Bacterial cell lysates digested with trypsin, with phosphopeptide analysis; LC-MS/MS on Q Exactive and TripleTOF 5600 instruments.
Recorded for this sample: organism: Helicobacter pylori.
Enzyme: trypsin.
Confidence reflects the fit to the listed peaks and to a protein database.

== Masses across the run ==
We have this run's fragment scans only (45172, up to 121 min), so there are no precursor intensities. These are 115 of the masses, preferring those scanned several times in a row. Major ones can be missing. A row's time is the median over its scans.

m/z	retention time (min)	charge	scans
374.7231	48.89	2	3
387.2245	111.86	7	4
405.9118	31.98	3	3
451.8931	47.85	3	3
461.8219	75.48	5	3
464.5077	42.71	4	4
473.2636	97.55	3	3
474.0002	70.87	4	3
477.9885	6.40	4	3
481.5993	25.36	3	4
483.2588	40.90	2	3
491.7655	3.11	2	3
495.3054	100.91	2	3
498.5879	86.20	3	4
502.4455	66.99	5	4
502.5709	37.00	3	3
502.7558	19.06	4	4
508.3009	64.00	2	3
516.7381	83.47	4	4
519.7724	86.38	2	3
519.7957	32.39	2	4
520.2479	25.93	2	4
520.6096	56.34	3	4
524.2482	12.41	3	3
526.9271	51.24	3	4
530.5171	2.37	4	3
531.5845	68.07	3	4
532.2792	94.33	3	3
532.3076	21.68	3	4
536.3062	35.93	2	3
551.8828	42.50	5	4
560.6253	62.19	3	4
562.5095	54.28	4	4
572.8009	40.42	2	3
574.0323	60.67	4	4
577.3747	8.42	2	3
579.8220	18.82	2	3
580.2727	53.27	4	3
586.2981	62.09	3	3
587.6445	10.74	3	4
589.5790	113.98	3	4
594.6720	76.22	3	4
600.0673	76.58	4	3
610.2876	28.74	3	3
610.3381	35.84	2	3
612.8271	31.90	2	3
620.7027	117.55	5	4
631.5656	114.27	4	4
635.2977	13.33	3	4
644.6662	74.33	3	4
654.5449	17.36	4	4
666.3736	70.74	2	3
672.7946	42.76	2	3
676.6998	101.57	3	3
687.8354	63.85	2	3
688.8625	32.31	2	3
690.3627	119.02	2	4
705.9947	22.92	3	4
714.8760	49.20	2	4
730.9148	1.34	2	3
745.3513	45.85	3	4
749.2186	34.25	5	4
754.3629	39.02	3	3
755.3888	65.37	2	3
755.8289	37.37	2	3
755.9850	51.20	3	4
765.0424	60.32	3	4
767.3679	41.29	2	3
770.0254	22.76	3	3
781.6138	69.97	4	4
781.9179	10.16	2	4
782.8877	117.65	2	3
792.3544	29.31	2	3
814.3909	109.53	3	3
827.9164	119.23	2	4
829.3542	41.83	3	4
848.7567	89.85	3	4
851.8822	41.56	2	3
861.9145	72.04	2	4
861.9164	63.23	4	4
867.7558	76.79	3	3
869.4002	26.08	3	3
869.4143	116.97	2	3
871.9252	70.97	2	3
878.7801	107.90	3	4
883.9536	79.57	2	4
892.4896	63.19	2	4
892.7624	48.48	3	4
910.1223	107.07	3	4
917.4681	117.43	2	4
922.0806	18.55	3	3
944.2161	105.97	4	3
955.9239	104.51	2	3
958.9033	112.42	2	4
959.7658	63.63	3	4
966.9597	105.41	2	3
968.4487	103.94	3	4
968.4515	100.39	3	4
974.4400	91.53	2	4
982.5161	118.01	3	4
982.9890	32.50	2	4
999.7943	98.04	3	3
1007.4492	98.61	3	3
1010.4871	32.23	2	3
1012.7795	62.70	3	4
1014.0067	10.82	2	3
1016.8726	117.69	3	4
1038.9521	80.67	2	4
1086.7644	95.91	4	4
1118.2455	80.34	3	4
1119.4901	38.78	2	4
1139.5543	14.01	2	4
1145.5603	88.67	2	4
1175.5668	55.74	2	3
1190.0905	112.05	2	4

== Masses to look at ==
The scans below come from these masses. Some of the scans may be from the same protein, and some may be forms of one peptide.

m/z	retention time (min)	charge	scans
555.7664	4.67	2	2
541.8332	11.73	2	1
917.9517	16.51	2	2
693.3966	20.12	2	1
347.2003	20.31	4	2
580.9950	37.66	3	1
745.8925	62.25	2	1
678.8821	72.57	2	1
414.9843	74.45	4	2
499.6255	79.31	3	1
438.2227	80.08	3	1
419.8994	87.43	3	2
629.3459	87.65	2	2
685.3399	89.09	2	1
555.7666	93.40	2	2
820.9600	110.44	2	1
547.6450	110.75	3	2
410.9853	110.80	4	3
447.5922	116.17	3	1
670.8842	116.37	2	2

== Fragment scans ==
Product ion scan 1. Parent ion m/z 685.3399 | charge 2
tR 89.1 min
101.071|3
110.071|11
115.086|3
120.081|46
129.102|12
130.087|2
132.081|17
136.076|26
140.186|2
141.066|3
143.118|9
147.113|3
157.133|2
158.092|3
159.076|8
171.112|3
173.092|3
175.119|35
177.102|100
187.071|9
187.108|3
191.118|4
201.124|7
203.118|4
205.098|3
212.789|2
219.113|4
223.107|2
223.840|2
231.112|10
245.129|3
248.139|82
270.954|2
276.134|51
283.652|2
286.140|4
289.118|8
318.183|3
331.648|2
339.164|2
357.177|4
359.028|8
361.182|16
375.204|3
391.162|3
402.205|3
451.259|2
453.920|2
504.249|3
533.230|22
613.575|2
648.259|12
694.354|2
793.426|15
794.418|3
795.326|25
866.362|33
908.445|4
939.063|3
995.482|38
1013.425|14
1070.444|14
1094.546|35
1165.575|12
Peptide call: (+57.02)-FAVSDVNELYR
Estimated probability: 80%
Could also be: another sequence or form [20%]
Protein: Bifunctional DNA-directed RNA polymerase subunit beta-beta' (rpoBC, O25806), if the peptide is right
Peak assignments: 120.081: imm F, 136.076: imm Y, 143.118: AV-CO internal, 158.092: y1-NH3, 171.112: AV internal, 175.119: y1, 177.102: a1, 187.108: VS internal, 205.098: b1, 248.139: a2, 276.134: b2, 339.164: y5-NH3 2+, 357.177: NEL internal, 375.204: b3, 451.259: y3, 694.354: y5, 793.426: y6, 908.445: y7, 995.482: y8, 1094.546: y9, 1165.575: y10

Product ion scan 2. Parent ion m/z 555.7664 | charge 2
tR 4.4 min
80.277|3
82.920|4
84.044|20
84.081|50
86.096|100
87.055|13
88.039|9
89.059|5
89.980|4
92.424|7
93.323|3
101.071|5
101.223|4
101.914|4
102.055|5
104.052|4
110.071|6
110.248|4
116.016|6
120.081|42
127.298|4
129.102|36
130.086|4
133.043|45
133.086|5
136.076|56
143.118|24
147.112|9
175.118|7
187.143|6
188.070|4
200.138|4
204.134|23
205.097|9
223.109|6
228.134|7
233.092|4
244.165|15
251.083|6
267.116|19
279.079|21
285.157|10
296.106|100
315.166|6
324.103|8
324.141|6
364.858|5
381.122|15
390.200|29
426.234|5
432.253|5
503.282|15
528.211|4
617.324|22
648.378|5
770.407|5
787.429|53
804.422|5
Peptide call: C(+57.02)YGLNLGEGK
Estimated probability: 99%
Could also be: none
Protein: Bifunctional DNA-directed RNA polymerase subunit beta-beta' (rpoBC, O25806)
Peak assignments: 84.044: imm E-H2O, 84.081: imm K-NH3, 86.096: imm L/I, 87.055: imm N, 102.055: imm E, 129.102: y1-H2O, 130.086: y1-NH3, 133.043: a1, 136.076: imm Y, 147.112: y1, 200.138: LN-CO internal, 204.134: y2, 228.134: LN internal, 285.157: GLN internal, 296.106: a2, 315.166: y3-H2O, 324.103: b2, 381.122: b3, 390.200: y4, 503.282: y5, 617.324: y6, 770.407: y8-NH3, 787.429: y8

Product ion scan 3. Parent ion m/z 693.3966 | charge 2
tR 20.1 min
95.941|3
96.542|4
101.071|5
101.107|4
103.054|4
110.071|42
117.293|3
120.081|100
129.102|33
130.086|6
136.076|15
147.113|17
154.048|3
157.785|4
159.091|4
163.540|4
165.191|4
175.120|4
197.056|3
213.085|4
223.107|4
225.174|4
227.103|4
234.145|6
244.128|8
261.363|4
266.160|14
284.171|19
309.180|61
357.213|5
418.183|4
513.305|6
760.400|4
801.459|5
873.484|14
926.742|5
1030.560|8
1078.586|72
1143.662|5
Peptide call: KDIGVLVDYVHK
Estimated probability: 99%
Could also be: none
Protein: Bifunctional DNA-directed RNA polymerase subunit beta-beta' (rpoBC, O25806)
Peak assignments: 101.107: a1, 110.071: imm H, 129.102: y1-H2O, 130.086: y1-NH3, 136.076: imm Y, 147.113: y1, 227.103: b2-NH3, 244.128: b2, 266.160: y2-H2O, 284.171: y2, 357.213: b3, 513.305: b5, 760.400: y6, 873.484: y7

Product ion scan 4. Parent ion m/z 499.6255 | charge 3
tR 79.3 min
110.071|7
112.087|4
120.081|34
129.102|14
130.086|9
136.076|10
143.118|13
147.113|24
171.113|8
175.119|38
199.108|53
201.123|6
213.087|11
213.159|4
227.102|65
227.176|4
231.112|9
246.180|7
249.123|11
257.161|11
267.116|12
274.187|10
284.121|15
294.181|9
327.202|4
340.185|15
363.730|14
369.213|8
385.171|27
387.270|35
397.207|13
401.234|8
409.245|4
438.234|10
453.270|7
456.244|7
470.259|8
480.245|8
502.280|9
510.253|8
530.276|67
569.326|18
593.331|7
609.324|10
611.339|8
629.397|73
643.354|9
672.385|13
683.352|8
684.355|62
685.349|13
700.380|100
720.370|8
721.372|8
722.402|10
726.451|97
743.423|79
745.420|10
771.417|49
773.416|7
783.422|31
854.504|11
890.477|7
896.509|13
Peptide call: RLMELGAPEIIVR
Estimated probability: 99%
Could also be: none
Protein: Bifunctional DNA-directed RNA polymerase subunit beta-beta' (rpoBC, O25806)
Peak assignments: 112.087: imm R-NH3, 143.118: LG-CO internal, 171.113: LG internal, 175.119: y1, 199.108: PE-CO internal, 201.123: b3 2+, 213.159: IV internal, 227.102: PE internal, 227.176: II internal, 257.161: y2-NH3, 274.187: y2, 340.185: PEI internal, 363.730: y6 2+, 387.270: y3, 401.234: b3, 453.270: PEII internal, 502.280: a4, 530.276: b4, 629.397: y5, 643.354: b5, 672.385: a6, 683.352: b6-NH3, 700.380: b6, 726.451: y6, 743.423: a7, 771.417: b7, 854.504: y8

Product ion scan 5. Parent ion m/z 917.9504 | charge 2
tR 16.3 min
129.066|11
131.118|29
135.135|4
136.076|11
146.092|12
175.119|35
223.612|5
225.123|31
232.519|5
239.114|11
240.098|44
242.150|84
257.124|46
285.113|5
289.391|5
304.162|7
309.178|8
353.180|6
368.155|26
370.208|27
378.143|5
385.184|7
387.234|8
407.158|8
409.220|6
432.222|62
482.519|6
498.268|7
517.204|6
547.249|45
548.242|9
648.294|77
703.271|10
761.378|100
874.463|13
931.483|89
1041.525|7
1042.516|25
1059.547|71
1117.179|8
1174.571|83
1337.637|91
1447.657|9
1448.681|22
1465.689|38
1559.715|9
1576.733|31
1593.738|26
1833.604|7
Peptide call: IQQQYDQGLLTDQER
Estimated probability: 99%
Could also be: none
Protein: Bifunctional DNA-directed RNA polymerase subunit beta-beta' (rpoBC, O25806)
Peak assignments: 136.076: imm Y, 175.119: y1, 225.123: b2-NH3, 242.150: b2, 257.124: QQ internal, 304.162: y2, 353.180: b3-NH3, 370.208: b3, 385.184: QQQ internal, 407.158: QYD internal, 432.222: y3, 498.268: b4, 547.249: y4, 648.294: y5, 761.378: y6, 874.463: y7, 931.483: y8, 1041.525: y9-H2O, 1042.516: y9-NH3, 1059.547: y9, 1174.571: y10, 1337.637: y11, 1448.681: y12-NH3, 1465.689: y12, 1576.733: y13-NH3, 1593.738: y13

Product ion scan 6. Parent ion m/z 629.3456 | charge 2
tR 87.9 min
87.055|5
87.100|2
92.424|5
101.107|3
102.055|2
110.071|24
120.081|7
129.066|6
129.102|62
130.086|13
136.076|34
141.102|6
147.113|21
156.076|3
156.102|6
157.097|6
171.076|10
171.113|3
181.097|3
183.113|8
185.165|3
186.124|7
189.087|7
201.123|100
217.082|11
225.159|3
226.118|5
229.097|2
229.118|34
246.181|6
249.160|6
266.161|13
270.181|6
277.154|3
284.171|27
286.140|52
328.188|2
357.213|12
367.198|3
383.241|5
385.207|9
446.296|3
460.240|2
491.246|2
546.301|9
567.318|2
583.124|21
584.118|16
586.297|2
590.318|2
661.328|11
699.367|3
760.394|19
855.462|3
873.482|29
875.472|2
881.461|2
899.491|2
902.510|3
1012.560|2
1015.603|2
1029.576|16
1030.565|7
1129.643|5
Against scan 3, this peptide measures about 128.10 Da lighter. The peaks in common include scan 3's y1, y2, y6 and y7. Shifted by that mass: scan 3's b3 to 229.118 (b2 here), b5 to 385.207 (b4 here).
Peptide call: DIGVLVDYVHK
Estimated probability: 99%
Could also be: none
Protein: Bifunctional DNA-directed RNA polymerase subunit beta-beta' (rpoBC, O25806)
Peak assignments: 101.107: imm K, 110.071: imm H, 129.102: y1-H2O, 130.086: y1-NH3, 136.076: imm Y, 147.113: y1, 157.097: GV internal, 171.113: IG internal, 201.123: a2, 229.118: b2, 266.161: y2-H2O, 270.181: IGV internal, 284.171: y2, 286.140: b3, 328.188: LVD internal, 357.213: a4, 367.198: b4-H2O, 383.241: y3, 385.207: b4, 491.246: LVDY internal, 546.301: y4, 661.328: y5, 760.394: y6, 855.462: y7-H2O, 873.482: y7, 1012.560: y9-NH3, 1029.576: y9

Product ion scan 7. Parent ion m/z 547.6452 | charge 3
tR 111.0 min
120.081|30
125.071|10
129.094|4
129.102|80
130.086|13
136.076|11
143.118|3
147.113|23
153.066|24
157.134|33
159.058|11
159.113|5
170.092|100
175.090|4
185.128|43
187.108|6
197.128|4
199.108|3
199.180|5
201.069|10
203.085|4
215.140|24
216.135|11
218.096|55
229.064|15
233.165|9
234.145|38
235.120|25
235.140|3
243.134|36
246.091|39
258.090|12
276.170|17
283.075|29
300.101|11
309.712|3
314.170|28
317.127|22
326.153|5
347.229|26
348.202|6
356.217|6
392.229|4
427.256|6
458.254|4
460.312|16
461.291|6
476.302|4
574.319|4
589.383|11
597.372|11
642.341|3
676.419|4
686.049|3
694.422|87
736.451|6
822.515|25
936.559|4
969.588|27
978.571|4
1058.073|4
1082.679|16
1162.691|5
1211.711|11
Peptide call: NMALELFKPHLLSK
Estimated probability: 99%
Could also be: none
Protein: Bifunctional DNA-directed RNA polymerase subunit beta-beta' (rpoBC, O25806)
Peak assignments: 120.081: imm F, 129.102: y1-H2O, 130.086: y1-NH3, 147.113: y1, 157.134: AL-CO internal, 175.090: MA-CO internal, 185.128: AL internal, 203.085: MA internal, 215.140: LE-CO internal, 216.135: y2-H2O, 218.096: a2, 229.064: b2-NH3, 234.145: y2, 235.120: PH internal, 243.134: LE internal, 246.091: b2, 276.170: FK internal, 300.101: b3-NH3, 314.170: ALE internal, 317.127: b3, 347.229: y3, 348.202: PHL internal, 356.217: LEL internal, 427.256: ALEL internal, 460.312: y4, 597.372: y5, 676.419: y6-H2O, 694.422: y6, 822.515: y7, 969.588: y8, 1082.679: y9, 1211.711: y10

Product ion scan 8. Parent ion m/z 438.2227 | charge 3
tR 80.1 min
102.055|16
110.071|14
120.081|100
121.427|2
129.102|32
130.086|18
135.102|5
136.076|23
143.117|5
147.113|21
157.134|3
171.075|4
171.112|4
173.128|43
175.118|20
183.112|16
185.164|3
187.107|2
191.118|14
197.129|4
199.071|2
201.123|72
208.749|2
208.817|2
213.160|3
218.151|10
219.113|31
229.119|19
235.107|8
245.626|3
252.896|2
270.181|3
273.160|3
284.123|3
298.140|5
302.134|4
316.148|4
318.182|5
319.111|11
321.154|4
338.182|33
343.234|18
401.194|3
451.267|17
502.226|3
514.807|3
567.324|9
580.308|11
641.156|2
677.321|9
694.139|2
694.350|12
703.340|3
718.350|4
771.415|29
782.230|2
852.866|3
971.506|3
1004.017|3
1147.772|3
Peptide call: FAVSDVNELYR
Estimated probability: 99%
Could also be: none
Protein: Bifunctional DNA-directed RNA polymerase subunit beta-beta' (rpoBC, O25806)
Peak assignments: 102.055: imm E, 120.081: imm F, 136.076: imm Y, 175.118: y1, 191.118: a2, 219.113: b2, 284.123: VSD-H2O internal, 302.134: VSD internal, 318.182: b3, 321.154: y2-NH3, 338.182: y2, 451.267: y3, 502.226: b5-H2O, 580.308: y4, 677.321: y5-NH3, 694.350: y5

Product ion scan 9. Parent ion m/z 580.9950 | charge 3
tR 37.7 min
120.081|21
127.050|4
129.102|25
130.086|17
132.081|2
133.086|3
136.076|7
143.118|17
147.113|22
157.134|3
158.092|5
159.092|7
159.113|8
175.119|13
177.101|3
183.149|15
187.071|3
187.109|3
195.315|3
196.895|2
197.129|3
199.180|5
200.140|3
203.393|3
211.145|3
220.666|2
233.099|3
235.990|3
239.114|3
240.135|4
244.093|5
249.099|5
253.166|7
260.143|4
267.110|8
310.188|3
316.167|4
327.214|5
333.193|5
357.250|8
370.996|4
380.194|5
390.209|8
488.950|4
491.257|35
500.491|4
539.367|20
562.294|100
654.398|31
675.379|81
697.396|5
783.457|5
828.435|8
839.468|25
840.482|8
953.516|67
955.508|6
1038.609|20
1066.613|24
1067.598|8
Peptide call: (+57.02)-IRVLDQGNIIATSAGR
Estimated probability: 70%
Could also be: another sequence or form [30%]
Protein: Bifunctional DNA-directed RNA polymerase subunit beta-beta' (rpoBC, O25806), if the peptide is right
Peak assignments: 143.118: a1, 158.092: y1-NH3, 175.119: y1, 244.093: DQ internal, 310.188: b2-NH3, 327.214: b2, 390.209: y4, 491.257: y5, 539.367: b4, 562.294: y6, 654.398: b5, 675.379: y7, 839.468: b7, 953.516: b8

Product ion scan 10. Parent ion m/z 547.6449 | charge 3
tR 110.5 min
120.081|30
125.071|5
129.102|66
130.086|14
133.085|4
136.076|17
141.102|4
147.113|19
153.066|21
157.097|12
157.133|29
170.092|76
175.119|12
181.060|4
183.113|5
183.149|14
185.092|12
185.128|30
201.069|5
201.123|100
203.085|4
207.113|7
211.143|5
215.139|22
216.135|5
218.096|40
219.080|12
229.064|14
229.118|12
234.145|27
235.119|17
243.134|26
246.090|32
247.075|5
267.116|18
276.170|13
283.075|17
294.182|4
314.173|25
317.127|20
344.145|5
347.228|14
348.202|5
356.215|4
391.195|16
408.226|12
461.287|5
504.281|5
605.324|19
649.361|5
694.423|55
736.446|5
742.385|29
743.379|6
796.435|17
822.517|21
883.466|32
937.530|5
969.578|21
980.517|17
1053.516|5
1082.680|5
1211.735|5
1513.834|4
The same precursor as scan 7. Recurring here: that scan's b3, y1, y2, y3, y6, y7, y8 and y9.
Peptide call: NMALELFKPHLLSK
Estimated probability: 99%
Could also be: none
Protein: Bifunctional DNA-directed RNA polymerase subunit beta-beta' (rpoBC, O25806)
Peak assignments: 120.081: imm F, 129.102: y1-H2O, 130.086: y1-NH3, 147.113: y1, 216.135: y2-H2O, 218.096: a2, 229.064: b2-NH3, 234.145: y2, 246.090: b2, 314.173: ALE internal, 317.127: b3, 347.228: y3, 348.202: PHL internal, 356.215: LEL internal, 461.287: PHLL internal, 694.423: y6, 822.517: y7, 969.578: y8, 1082.680: y9

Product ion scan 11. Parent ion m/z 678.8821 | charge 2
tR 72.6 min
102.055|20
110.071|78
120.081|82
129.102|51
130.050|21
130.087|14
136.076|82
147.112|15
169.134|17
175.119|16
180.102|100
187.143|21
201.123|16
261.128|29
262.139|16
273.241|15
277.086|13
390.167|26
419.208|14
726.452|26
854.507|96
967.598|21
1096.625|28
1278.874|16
Relative to scan 4, the neutral mass is about 140.11 Da lighter. The peaks in common include that scan's y1, y6 and y8. Moved by the same mass: scan 4's b3 to 261.128 (b2 here), b4 to 390.167 (b3 here).
Peptide call: LM(+15.99)ELGAPEIIVR
Estimated probability: 90%
Could also be: none
Protein: Bifunctional DNA-directed RNA polymerase subunit beta-beta' (rpoBC, O25806)
Peak assignments: 102.055: imm E, 175.119: y1, 261.128: b2, 390.167: b3, 726.452: y6, 854.507: y8, 967.598: y9, 1096.625: y10

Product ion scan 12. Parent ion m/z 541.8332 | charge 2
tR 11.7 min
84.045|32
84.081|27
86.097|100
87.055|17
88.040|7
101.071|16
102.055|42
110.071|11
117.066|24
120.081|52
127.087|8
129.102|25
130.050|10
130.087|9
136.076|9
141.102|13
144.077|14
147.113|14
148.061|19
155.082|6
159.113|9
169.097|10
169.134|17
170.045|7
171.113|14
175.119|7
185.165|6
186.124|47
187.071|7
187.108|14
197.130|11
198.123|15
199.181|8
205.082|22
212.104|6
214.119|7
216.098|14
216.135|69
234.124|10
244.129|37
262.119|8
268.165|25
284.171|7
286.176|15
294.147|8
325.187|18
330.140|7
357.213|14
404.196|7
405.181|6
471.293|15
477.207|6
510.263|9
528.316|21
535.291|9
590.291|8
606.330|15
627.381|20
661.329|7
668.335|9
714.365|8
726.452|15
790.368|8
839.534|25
Peptide call: (+57.02)-SVIVVGPNLK
Estimated probability: 65%
Could also be: another sequence or form [35%]
Protein: Bifunctional DNA-directed RNA polymerase subunit beta-beta' (rpoBC, O25806), if the peptide is right
Peak assignments: 84.081: imm K-NH3, 86.097: imm L/I, 87.055: imm N, 117.066: a1, 129.102: y1-H2O, 130.087: y1-NH3, 147.113: y1, 216.135: a2, 244.129: b2, 325.187: PNL internal, 357.213: b3, 471.293: y4, 528.316: y5, 627.381: y6, 726.452: y7, 839.534: y8

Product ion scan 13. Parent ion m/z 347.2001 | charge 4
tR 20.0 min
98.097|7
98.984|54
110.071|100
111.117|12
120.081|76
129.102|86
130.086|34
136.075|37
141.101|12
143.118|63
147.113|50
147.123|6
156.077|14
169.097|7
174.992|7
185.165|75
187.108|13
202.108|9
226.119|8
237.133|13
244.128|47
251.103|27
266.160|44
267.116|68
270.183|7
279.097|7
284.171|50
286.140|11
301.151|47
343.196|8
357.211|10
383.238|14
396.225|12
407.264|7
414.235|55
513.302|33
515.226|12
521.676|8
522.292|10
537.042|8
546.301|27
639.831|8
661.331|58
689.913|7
Same neutral mass as scan 3, at another charge and at about the same time. Recurring here: scan 3's b2, b3, b5, y1 and y2.
Peptide call: KDIGVLVDYVHK
Estimated probability: 99%
Could also be: none
Protein: Bifunctional DNA-directed RNA polymerase subunit beta-beta' (rpoBC, O25806)
Peak assignments: 110.071: imm H, 129.102: y1-H2O, 130.086: y1-NH3, 136.075: imm Y, 147.113: y1, 226.119: b2-H2O, 237.133: VH internal, 244.128: b2, 251.103: DY-CO internal, 266.160: y2-H2O, 270.183: IGV internal, 279.097: DY internal, 284.171: y2, 286.140: DIG internal, 357.211: b3, 383.238: y3, 396.225: b4-H2O, 414.235: b4, 513.302: b5, 515.226: DYVH internal, 546.301: y4, 661.331: y5

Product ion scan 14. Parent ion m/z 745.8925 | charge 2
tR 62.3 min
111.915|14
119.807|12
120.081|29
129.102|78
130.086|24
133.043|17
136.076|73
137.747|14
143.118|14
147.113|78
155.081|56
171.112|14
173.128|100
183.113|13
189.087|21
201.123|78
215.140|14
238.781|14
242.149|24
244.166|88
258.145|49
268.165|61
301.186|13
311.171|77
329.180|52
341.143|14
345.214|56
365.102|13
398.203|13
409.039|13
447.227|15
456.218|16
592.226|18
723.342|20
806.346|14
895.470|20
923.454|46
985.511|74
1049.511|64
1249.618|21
Peptide call: AGISISM(+15.99)EDIITPK
Estimated probability: 90%
Could also be: none
Protein: Bifunctional DNA-directed RNA polymerase subunit beta-beta' (rpoBC, O25806)
Peak assignments: 129.102: y1-H2O, 130.086: y1-NH3, 147.113: y1, 242.149: b3, 244.166: y2, 258.145: GIS internal, 301.186: a4, 311.171: b4-H2O, 329.180: b4, 345.214: y3, 1049.511: y9, 1249.618: y11

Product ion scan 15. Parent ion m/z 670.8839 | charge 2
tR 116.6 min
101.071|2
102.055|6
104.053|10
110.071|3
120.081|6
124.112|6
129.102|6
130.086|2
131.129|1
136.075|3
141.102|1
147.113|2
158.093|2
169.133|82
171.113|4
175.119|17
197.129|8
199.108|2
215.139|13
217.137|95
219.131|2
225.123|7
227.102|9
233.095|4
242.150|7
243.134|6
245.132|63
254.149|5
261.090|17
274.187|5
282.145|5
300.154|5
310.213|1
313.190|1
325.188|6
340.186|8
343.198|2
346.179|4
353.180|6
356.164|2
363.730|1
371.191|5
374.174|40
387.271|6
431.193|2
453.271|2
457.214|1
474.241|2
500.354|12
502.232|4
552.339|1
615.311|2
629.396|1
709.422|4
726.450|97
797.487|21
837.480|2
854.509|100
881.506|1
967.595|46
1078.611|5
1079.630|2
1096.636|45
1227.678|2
Compared with scan 11, this peptide measures about 16.00 Da lighter. Recurring here: that scan's y1, y6, y8, y9 and y10. Moved by the same mass: that scan's b2 to 245.132, b3 to 374.174.
Peptide call: LMELGAPEIIVR
Estimated probability: 99%
Could also be: none
Protein: Bifunctional DNA-directed RNA polymerase subunit beta-beta' (rpoBC, O25806)
Peak assignments: 102.055: imm E, 104.053: imm M, 158.093: y1-NH3, 171.113: LG internal, 175.119: y1, 199.108: PE-CO internal, 215.139: EL-CO internal, 217.137: a2, 225.123: EL-H2O internal, 227.102: PE internal, 233.095: ME-CO internal, 242.150: LGA internal, 243.134: EL internal, 245.132: b2, 261.090: ME internal, 274.187: y2, 282.145: ELG-H2O internal, 300.154: ELG internal, 340.186: PEI internal, 346.179: a3, 356.164: b3-H2O, 363.730: y6 2+, 371.191: ELGA internal, 374.174: b3, 387.271: y3, 431.193: MELG internal, 453.271: PEII internal, 500.354: y4, 552.339: PEIIV internal, 615.311: b6, 629.396: y5, 709.422: y6-NH3, 726.450: y6, 797.487: y7, 837.480: y8-NH3, 854.509: y8, 967.595: y9, 1096.636: y10, 1227.678: y11

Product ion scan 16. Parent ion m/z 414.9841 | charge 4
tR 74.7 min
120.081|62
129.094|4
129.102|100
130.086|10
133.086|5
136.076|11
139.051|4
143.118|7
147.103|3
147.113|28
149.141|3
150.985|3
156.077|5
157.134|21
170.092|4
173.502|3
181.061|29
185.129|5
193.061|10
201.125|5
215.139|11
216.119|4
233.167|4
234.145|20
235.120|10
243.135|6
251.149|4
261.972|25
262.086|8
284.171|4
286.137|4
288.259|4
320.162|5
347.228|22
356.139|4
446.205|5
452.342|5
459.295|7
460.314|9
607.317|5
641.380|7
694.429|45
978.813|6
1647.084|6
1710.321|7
Compared with scan 7, this peptide measures about 15.99 Da heavier. Recurring here: that scan's y1, y2, y3, y4 and y6. Shifted by that mass: scan 7's b2 to 262.086.
Peptide call: NM(+15.99)ALELFKPHLLSK
Estimated probability: 99%
Could also be: none
Protein: Bifunctional DNA-directed RNA polymerase subunit beta-beta' (rpoBC, O25806)
Peak assignments: 120.081: imm F, 129.102: y1-H2O, 130.086: y1-NH3, 147.113: y1, 234.145: y2, 262.086: b2, 347.228: y3, 446.205: b4, 460.314: y4, 694.429: y6

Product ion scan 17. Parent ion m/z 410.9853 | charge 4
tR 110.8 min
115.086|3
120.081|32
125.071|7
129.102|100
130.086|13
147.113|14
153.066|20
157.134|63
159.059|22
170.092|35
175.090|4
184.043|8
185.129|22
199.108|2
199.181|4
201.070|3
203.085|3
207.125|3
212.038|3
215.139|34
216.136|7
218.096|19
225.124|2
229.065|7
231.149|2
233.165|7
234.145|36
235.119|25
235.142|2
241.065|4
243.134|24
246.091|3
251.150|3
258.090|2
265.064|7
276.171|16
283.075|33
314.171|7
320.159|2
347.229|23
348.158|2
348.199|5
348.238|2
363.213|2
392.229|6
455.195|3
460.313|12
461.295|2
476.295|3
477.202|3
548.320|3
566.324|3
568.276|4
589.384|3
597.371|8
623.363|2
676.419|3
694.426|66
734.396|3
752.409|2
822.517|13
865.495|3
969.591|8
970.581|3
The same neutral mass as scan 10, in a different charge state and at about the same time. Shared peaks include that scan's b2, y1, y2, y3, y6, y7 and y8.
Peptide call: NMALELFKPHLLSK
Estimated probability: 99%
Could also be: none
Protein: Bifunctional DNA-directed RNA polymerase subunit beta-beta' (rpoBC, O25806)
Peak assignments: 120.081: imm F, 129.102: y1-H2O, 130.086: y1-NH3, 147.113: y1, 216.136: y2-H2O, 218.096: a2, 229.065: b2-NH3, 234.145: y2, 246.091: b2, 314.171: ALE internal, 347.229: y3, 363.213: KPH internal, 460.313: y4, 476.295: y8-H2O 2+, 548.320: PHLLS internal, 597.371: y5, 676.419: y6-H2O, 694.426: y6, 822.517: y7, 969.591: y8

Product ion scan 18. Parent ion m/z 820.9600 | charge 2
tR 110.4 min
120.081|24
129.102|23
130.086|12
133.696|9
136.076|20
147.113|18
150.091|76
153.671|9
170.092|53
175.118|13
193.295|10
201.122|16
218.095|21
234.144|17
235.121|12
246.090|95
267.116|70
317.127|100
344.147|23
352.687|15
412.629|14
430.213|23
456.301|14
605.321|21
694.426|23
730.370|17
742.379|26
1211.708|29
Same neutral mass as scan 17, at another charge and at about the same time. Recurring here: scan 17's b2, y1, y2 and y6.
Peptide call: NMALELFKPHLLSK
Estimated probability: 90%
Could also be: none
Protein: Bifunctional DNA-directed RNA polymerase subunit beta-beta' (rpoBC, O25806)
Peak assignments: 120.081: imm F, 129.102: y1-H2O, 130.086: y1-NH3, 147.113: y1, 201.122: LS internal, 218.095: a2, 234.144: y2, 235.121: PH internal, 246.090: b2, 317.127: b3, 430.213: b4, 694.426: y6, 1211.708: y10

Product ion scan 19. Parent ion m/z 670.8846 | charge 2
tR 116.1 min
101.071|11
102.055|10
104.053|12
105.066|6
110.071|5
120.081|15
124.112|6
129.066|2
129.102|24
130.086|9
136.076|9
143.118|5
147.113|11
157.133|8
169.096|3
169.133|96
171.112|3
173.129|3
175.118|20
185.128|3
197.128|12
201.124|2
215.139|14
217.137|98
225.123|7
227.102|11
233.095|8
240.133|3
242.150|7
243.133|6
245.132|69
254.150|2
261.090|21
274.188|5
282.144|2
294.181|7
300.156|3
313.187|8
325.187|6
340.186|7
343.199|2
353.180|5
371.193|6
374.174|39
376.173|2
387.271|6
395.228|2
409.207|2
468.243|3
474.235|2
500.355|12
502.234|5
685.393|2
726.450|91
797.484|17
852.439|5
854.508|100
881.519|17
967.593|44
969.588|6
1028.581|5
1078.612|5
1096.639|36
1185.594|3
The same precursor as scan 15. The peaks in common include that scan's y2, y3, y4, y6, y7, y8, y9 and y10.
Peptide call: LMELGAPEIIVR
Estimated probability: 99%
Could also be: none
Protein: Bifunctional DNA-directed RNA polymerase subunit beta-beta' (rpoBC, O25806)
Peak assignments: 101.071: GA-CO internal, 102.055: imm E, 104.053: imm M, 129.066: GA internal, 143.118: LG-CO internal, 169.096: AP internal, 171.112: LG internal, 175.118: y1, 215.139: EL-CO internal, 217.137: a2, 225.123: EL-H2O internal, 227.102: PE internal, 233.095: ME-CO internal, 242.150: LGA internal, 243.133: EL internal, 245.132: b2, 261.090: ME internal, 274.188: y2, 282.144: ELG-H2O internal, 300.156: ELG internal, 340.186: PEI internal, 371.193: ELGA internal, 374.174: b3, 387.271: y3, 500.355: y4, 726.450: y6, 797.484: y7, 854.508: y8, 967.593: y9, 1096.639: y10

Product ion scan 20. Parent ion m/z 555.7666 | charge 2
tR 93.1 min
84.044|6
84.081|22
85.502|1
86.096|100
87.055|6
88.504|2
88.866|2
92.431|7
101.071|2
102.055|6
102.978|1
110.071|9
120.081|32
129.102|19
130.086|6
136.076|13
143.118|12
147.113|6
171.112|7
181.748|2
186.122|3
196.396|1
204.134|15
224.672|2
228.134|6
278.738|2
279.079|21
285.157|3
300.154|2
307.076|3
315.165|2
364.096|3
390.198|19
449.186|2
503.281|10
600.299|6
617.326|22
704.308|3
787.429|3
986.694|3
The same precursor as scan 2, but 89 min later. The peaks in common include scan 2's y1, y2, y4, y5, y6 and y8.
Peptide call: C(+57.02)YGLNLGEGK
Estimated probability: 99%
Could also be: none
Protein: Bifunctional DNA-directed RNA polymerase subunit beta-beta' (rpoBC, O25806)
Peak assignments: 84.044: imm E-H2O, 84.081: imm K-NH3, 86.096: imm L/I, 87.055: imm N, 102.055: imm E, 129.102: y1-H2O, 130.086: y1-NH3, 136.076: imm Y, 143.118: GL-CO internal, 147.113: y1, 171.112: GL internal, 186.122: y2-H2O, 204.134: y2, 228.134: LN internal, 285.157: GLN internal, 300.154: LGE internal, 315.165: y3-H2O, 390.198: y4, 503.281: y5, 600.299: y6-NH3, 617.326: y6, 704.308: b6-NH3, 787.429: y8

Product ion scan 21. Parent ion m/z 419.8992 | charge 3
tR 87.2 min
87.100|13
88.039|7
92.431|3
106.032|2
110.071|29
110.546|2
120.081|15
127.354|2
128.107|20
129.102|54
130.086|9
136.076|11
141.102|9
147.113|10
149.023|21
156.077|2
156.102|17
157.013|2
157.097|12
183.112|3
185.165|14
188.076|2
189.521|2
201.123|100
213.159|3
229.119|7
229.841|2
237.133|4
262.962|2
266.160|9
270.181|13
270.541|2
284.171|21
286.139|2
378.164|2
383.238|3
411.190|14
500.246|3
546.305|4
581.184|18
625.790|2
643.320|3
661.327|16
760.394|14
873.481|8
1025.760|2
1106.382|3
Same neutral mass as scan 6, in a different charge state. Shared peaks include scan 6's b3, y1, y2, y3, y4, y5, y6 and y7.
Peptide call: DIGVLVDYVHK
Estimated probability: 99%
Could also be: none
Protein: Bifunctional DNA-directed RNA polymerase subunit beta-beta' (rpoBC, O25806)
Peak assignments: 88.039: a1, 110.071: imm H, 129.102: y1-H2O, 130.086: y1-NH3, 136.076: imm Y, 147.113: y1, 157.097: GV internal, 185.165: VL-CO internal, 201.123: a2, 213.159: VL internal, 229.119: b2, 237.133: VH internal, 266.160: y2-H2O, 270.181: IGV internal, 284.171: y2, 286.139: b3, 378.164: VDY internal, 383.238: y3, 546.305: y4, 643.320: y5-H2O, 661.327: y5, 760.394: y6, 873.481: y7

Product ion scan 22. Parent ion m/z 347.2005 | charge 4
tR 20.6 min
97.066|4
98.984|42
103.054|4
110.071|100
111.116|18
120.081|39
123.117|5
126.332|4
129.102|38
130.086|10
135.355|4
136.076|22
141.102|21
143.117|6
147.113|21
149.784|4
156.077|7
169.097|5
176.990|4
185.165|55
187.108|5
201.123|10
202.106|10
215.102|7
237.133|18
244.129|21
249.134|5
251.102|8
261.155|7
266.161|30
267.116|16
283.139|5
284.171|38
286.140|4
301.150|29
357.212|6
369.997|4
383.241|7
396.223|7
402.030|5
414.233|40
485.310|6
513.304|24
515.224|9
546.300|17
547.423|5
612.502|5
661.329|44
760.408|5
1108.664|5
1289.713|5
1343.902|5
Same precursor as scan 13. The peaks in common include that scan's b3, b4, b5, y1, y2, y3, y4 and y5.
Peptide call: KDIGVLVDYVHK
Estimated probability: 99%
Could also be: none
Protein: Bifunctional DNA-directed RNA polymerase subunit beta-beta' (rpoBC, O25806)
Peak assignments: 110.071: imm H, 129.102: y1-H2O, 130.086: y1-NH3, 136.076: imm Y, 147.113: y1, 187.108: VD-CO internal, 215.102: VD internal, 237.133: VH internal, 244.129: b2, 266.161: y2-H2O, 284.171: y2, 286.140: DIG internal, 357.212: b3, 383.241: y3, 396.223: b4-H2O, 414.233: b4, 485.310: a5, 513.304: b5, 515.224: DYVH internal, 546.300: y4, 661.329: y5, 760.408: y6

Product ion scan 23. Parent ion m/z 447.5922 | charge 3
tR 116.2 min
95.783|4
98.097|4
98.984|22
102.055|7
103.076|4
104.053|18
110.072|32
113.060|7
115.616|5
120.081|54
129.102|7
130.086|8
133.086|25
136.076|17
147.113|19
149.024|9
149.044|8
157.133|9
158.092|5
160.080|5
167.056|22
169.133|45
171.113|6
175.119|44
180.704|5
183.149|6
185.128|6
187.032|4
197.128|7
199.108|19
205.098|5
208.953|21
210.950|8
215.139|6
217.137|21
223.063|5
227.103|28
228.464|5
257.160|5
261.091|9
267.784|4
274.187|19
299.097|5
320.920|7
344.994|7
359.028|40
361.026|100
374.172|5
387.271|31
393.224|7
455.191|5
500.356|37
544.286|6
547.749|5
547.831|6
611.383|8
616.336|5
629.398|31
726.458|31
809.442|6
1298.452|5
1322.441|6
Same neutral mass as scan 19, at another charge and at about the same time. Recurring here: that scan's b3, y1, y2, y3, y4 and y6.
Peptide call: LMELGAPEIIVR
Estimated probability: 99%
Could also be: none
Protein: Bifunctional DNA-directed RNA polymerase subunit beta-beta' (rpoBC, O25806)
Peak assignments: 102.055: imm E, 104.053: imm M, 158.092: y1-NH3, 175.119: y1, 217.137: a2, 257.160: y2-NH3, 274.187: y2, 374.172: b3, 387.271: y3, 500.356: y4, 544.286: b5, 611.383: y5-H2O, 629.398: y5, 726.458: y6

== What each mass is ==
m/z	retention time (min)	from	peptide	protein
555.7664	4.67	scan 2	C(+57.02)YGLNLGEGK	rpoBC
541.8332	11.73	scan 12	(+57.02)-SVIVVGPNLK (uncertain)	rpoBC, if the peptide is right
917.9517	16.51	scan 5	IQQQYDQGLLTDQER	rpoBC
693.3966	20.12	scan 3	KDIGVLVDYVHK	rpoBC
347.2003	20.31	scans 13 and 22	KDIGVLVDYVHK	rpoBC
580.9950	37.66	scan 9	(+57.02)-IRVLDQGNIIATSAGR (uncertain)	rpoBC, if the peptide is right
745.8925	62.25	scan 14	AGISISM(+15.99)EDIITPK	rpoBC
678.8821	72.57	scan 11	LM(+15.99)ELGAPEIIVR	rpoBC
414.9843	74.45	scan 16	NM(+15.99)ALELFKPHLLSK	rpoBC
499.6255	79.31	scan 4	RLMELGAPEIIVR	rpoBC
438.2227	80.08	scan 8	FAVSDVNELYR	rpoBC
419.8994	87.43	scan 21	DIGVLVDYVHK	rpoBC
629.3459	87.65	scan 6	DIGVLVDYVHK	rpoBC
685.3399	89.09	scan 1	(+57.02)-FAVSDVNELYR (uncertain)	rpoBC, if the peptide is right
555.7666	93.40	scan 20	C(+57.02)YGLNLGEGK	rpoBC
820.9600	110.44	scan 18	NMALELFKPHLLSK	rpoBC
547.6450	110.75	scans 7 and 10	NMALELFKPHLLSK	rpoBC
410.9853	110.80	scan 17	NMALELFKPHLLSK	rpoBC
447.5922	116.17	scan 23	LMELGAPEIIVR	rpoBC
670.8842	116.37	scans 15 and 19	LMELGAPEIIVR	rpoBC

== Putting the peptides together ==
- Scans 2, 3, 4, 5, 6, 7, 8, 10, 11, 13, 14, 15, 16, 17, 18, 19, 20, 21, 22 and 23: 9 peptides of Bifunctional DNA-directed RNA polymerase subunit beta-beta' (rpoBC, O25806). These scans cover residues 1649-1659, 1670-1682, 1760-1773, 1975-1986, 2011-2024, 2040-2054 and 2263-2272 of its 2890 residues. Scans 1, 9 and 12 may belong here too.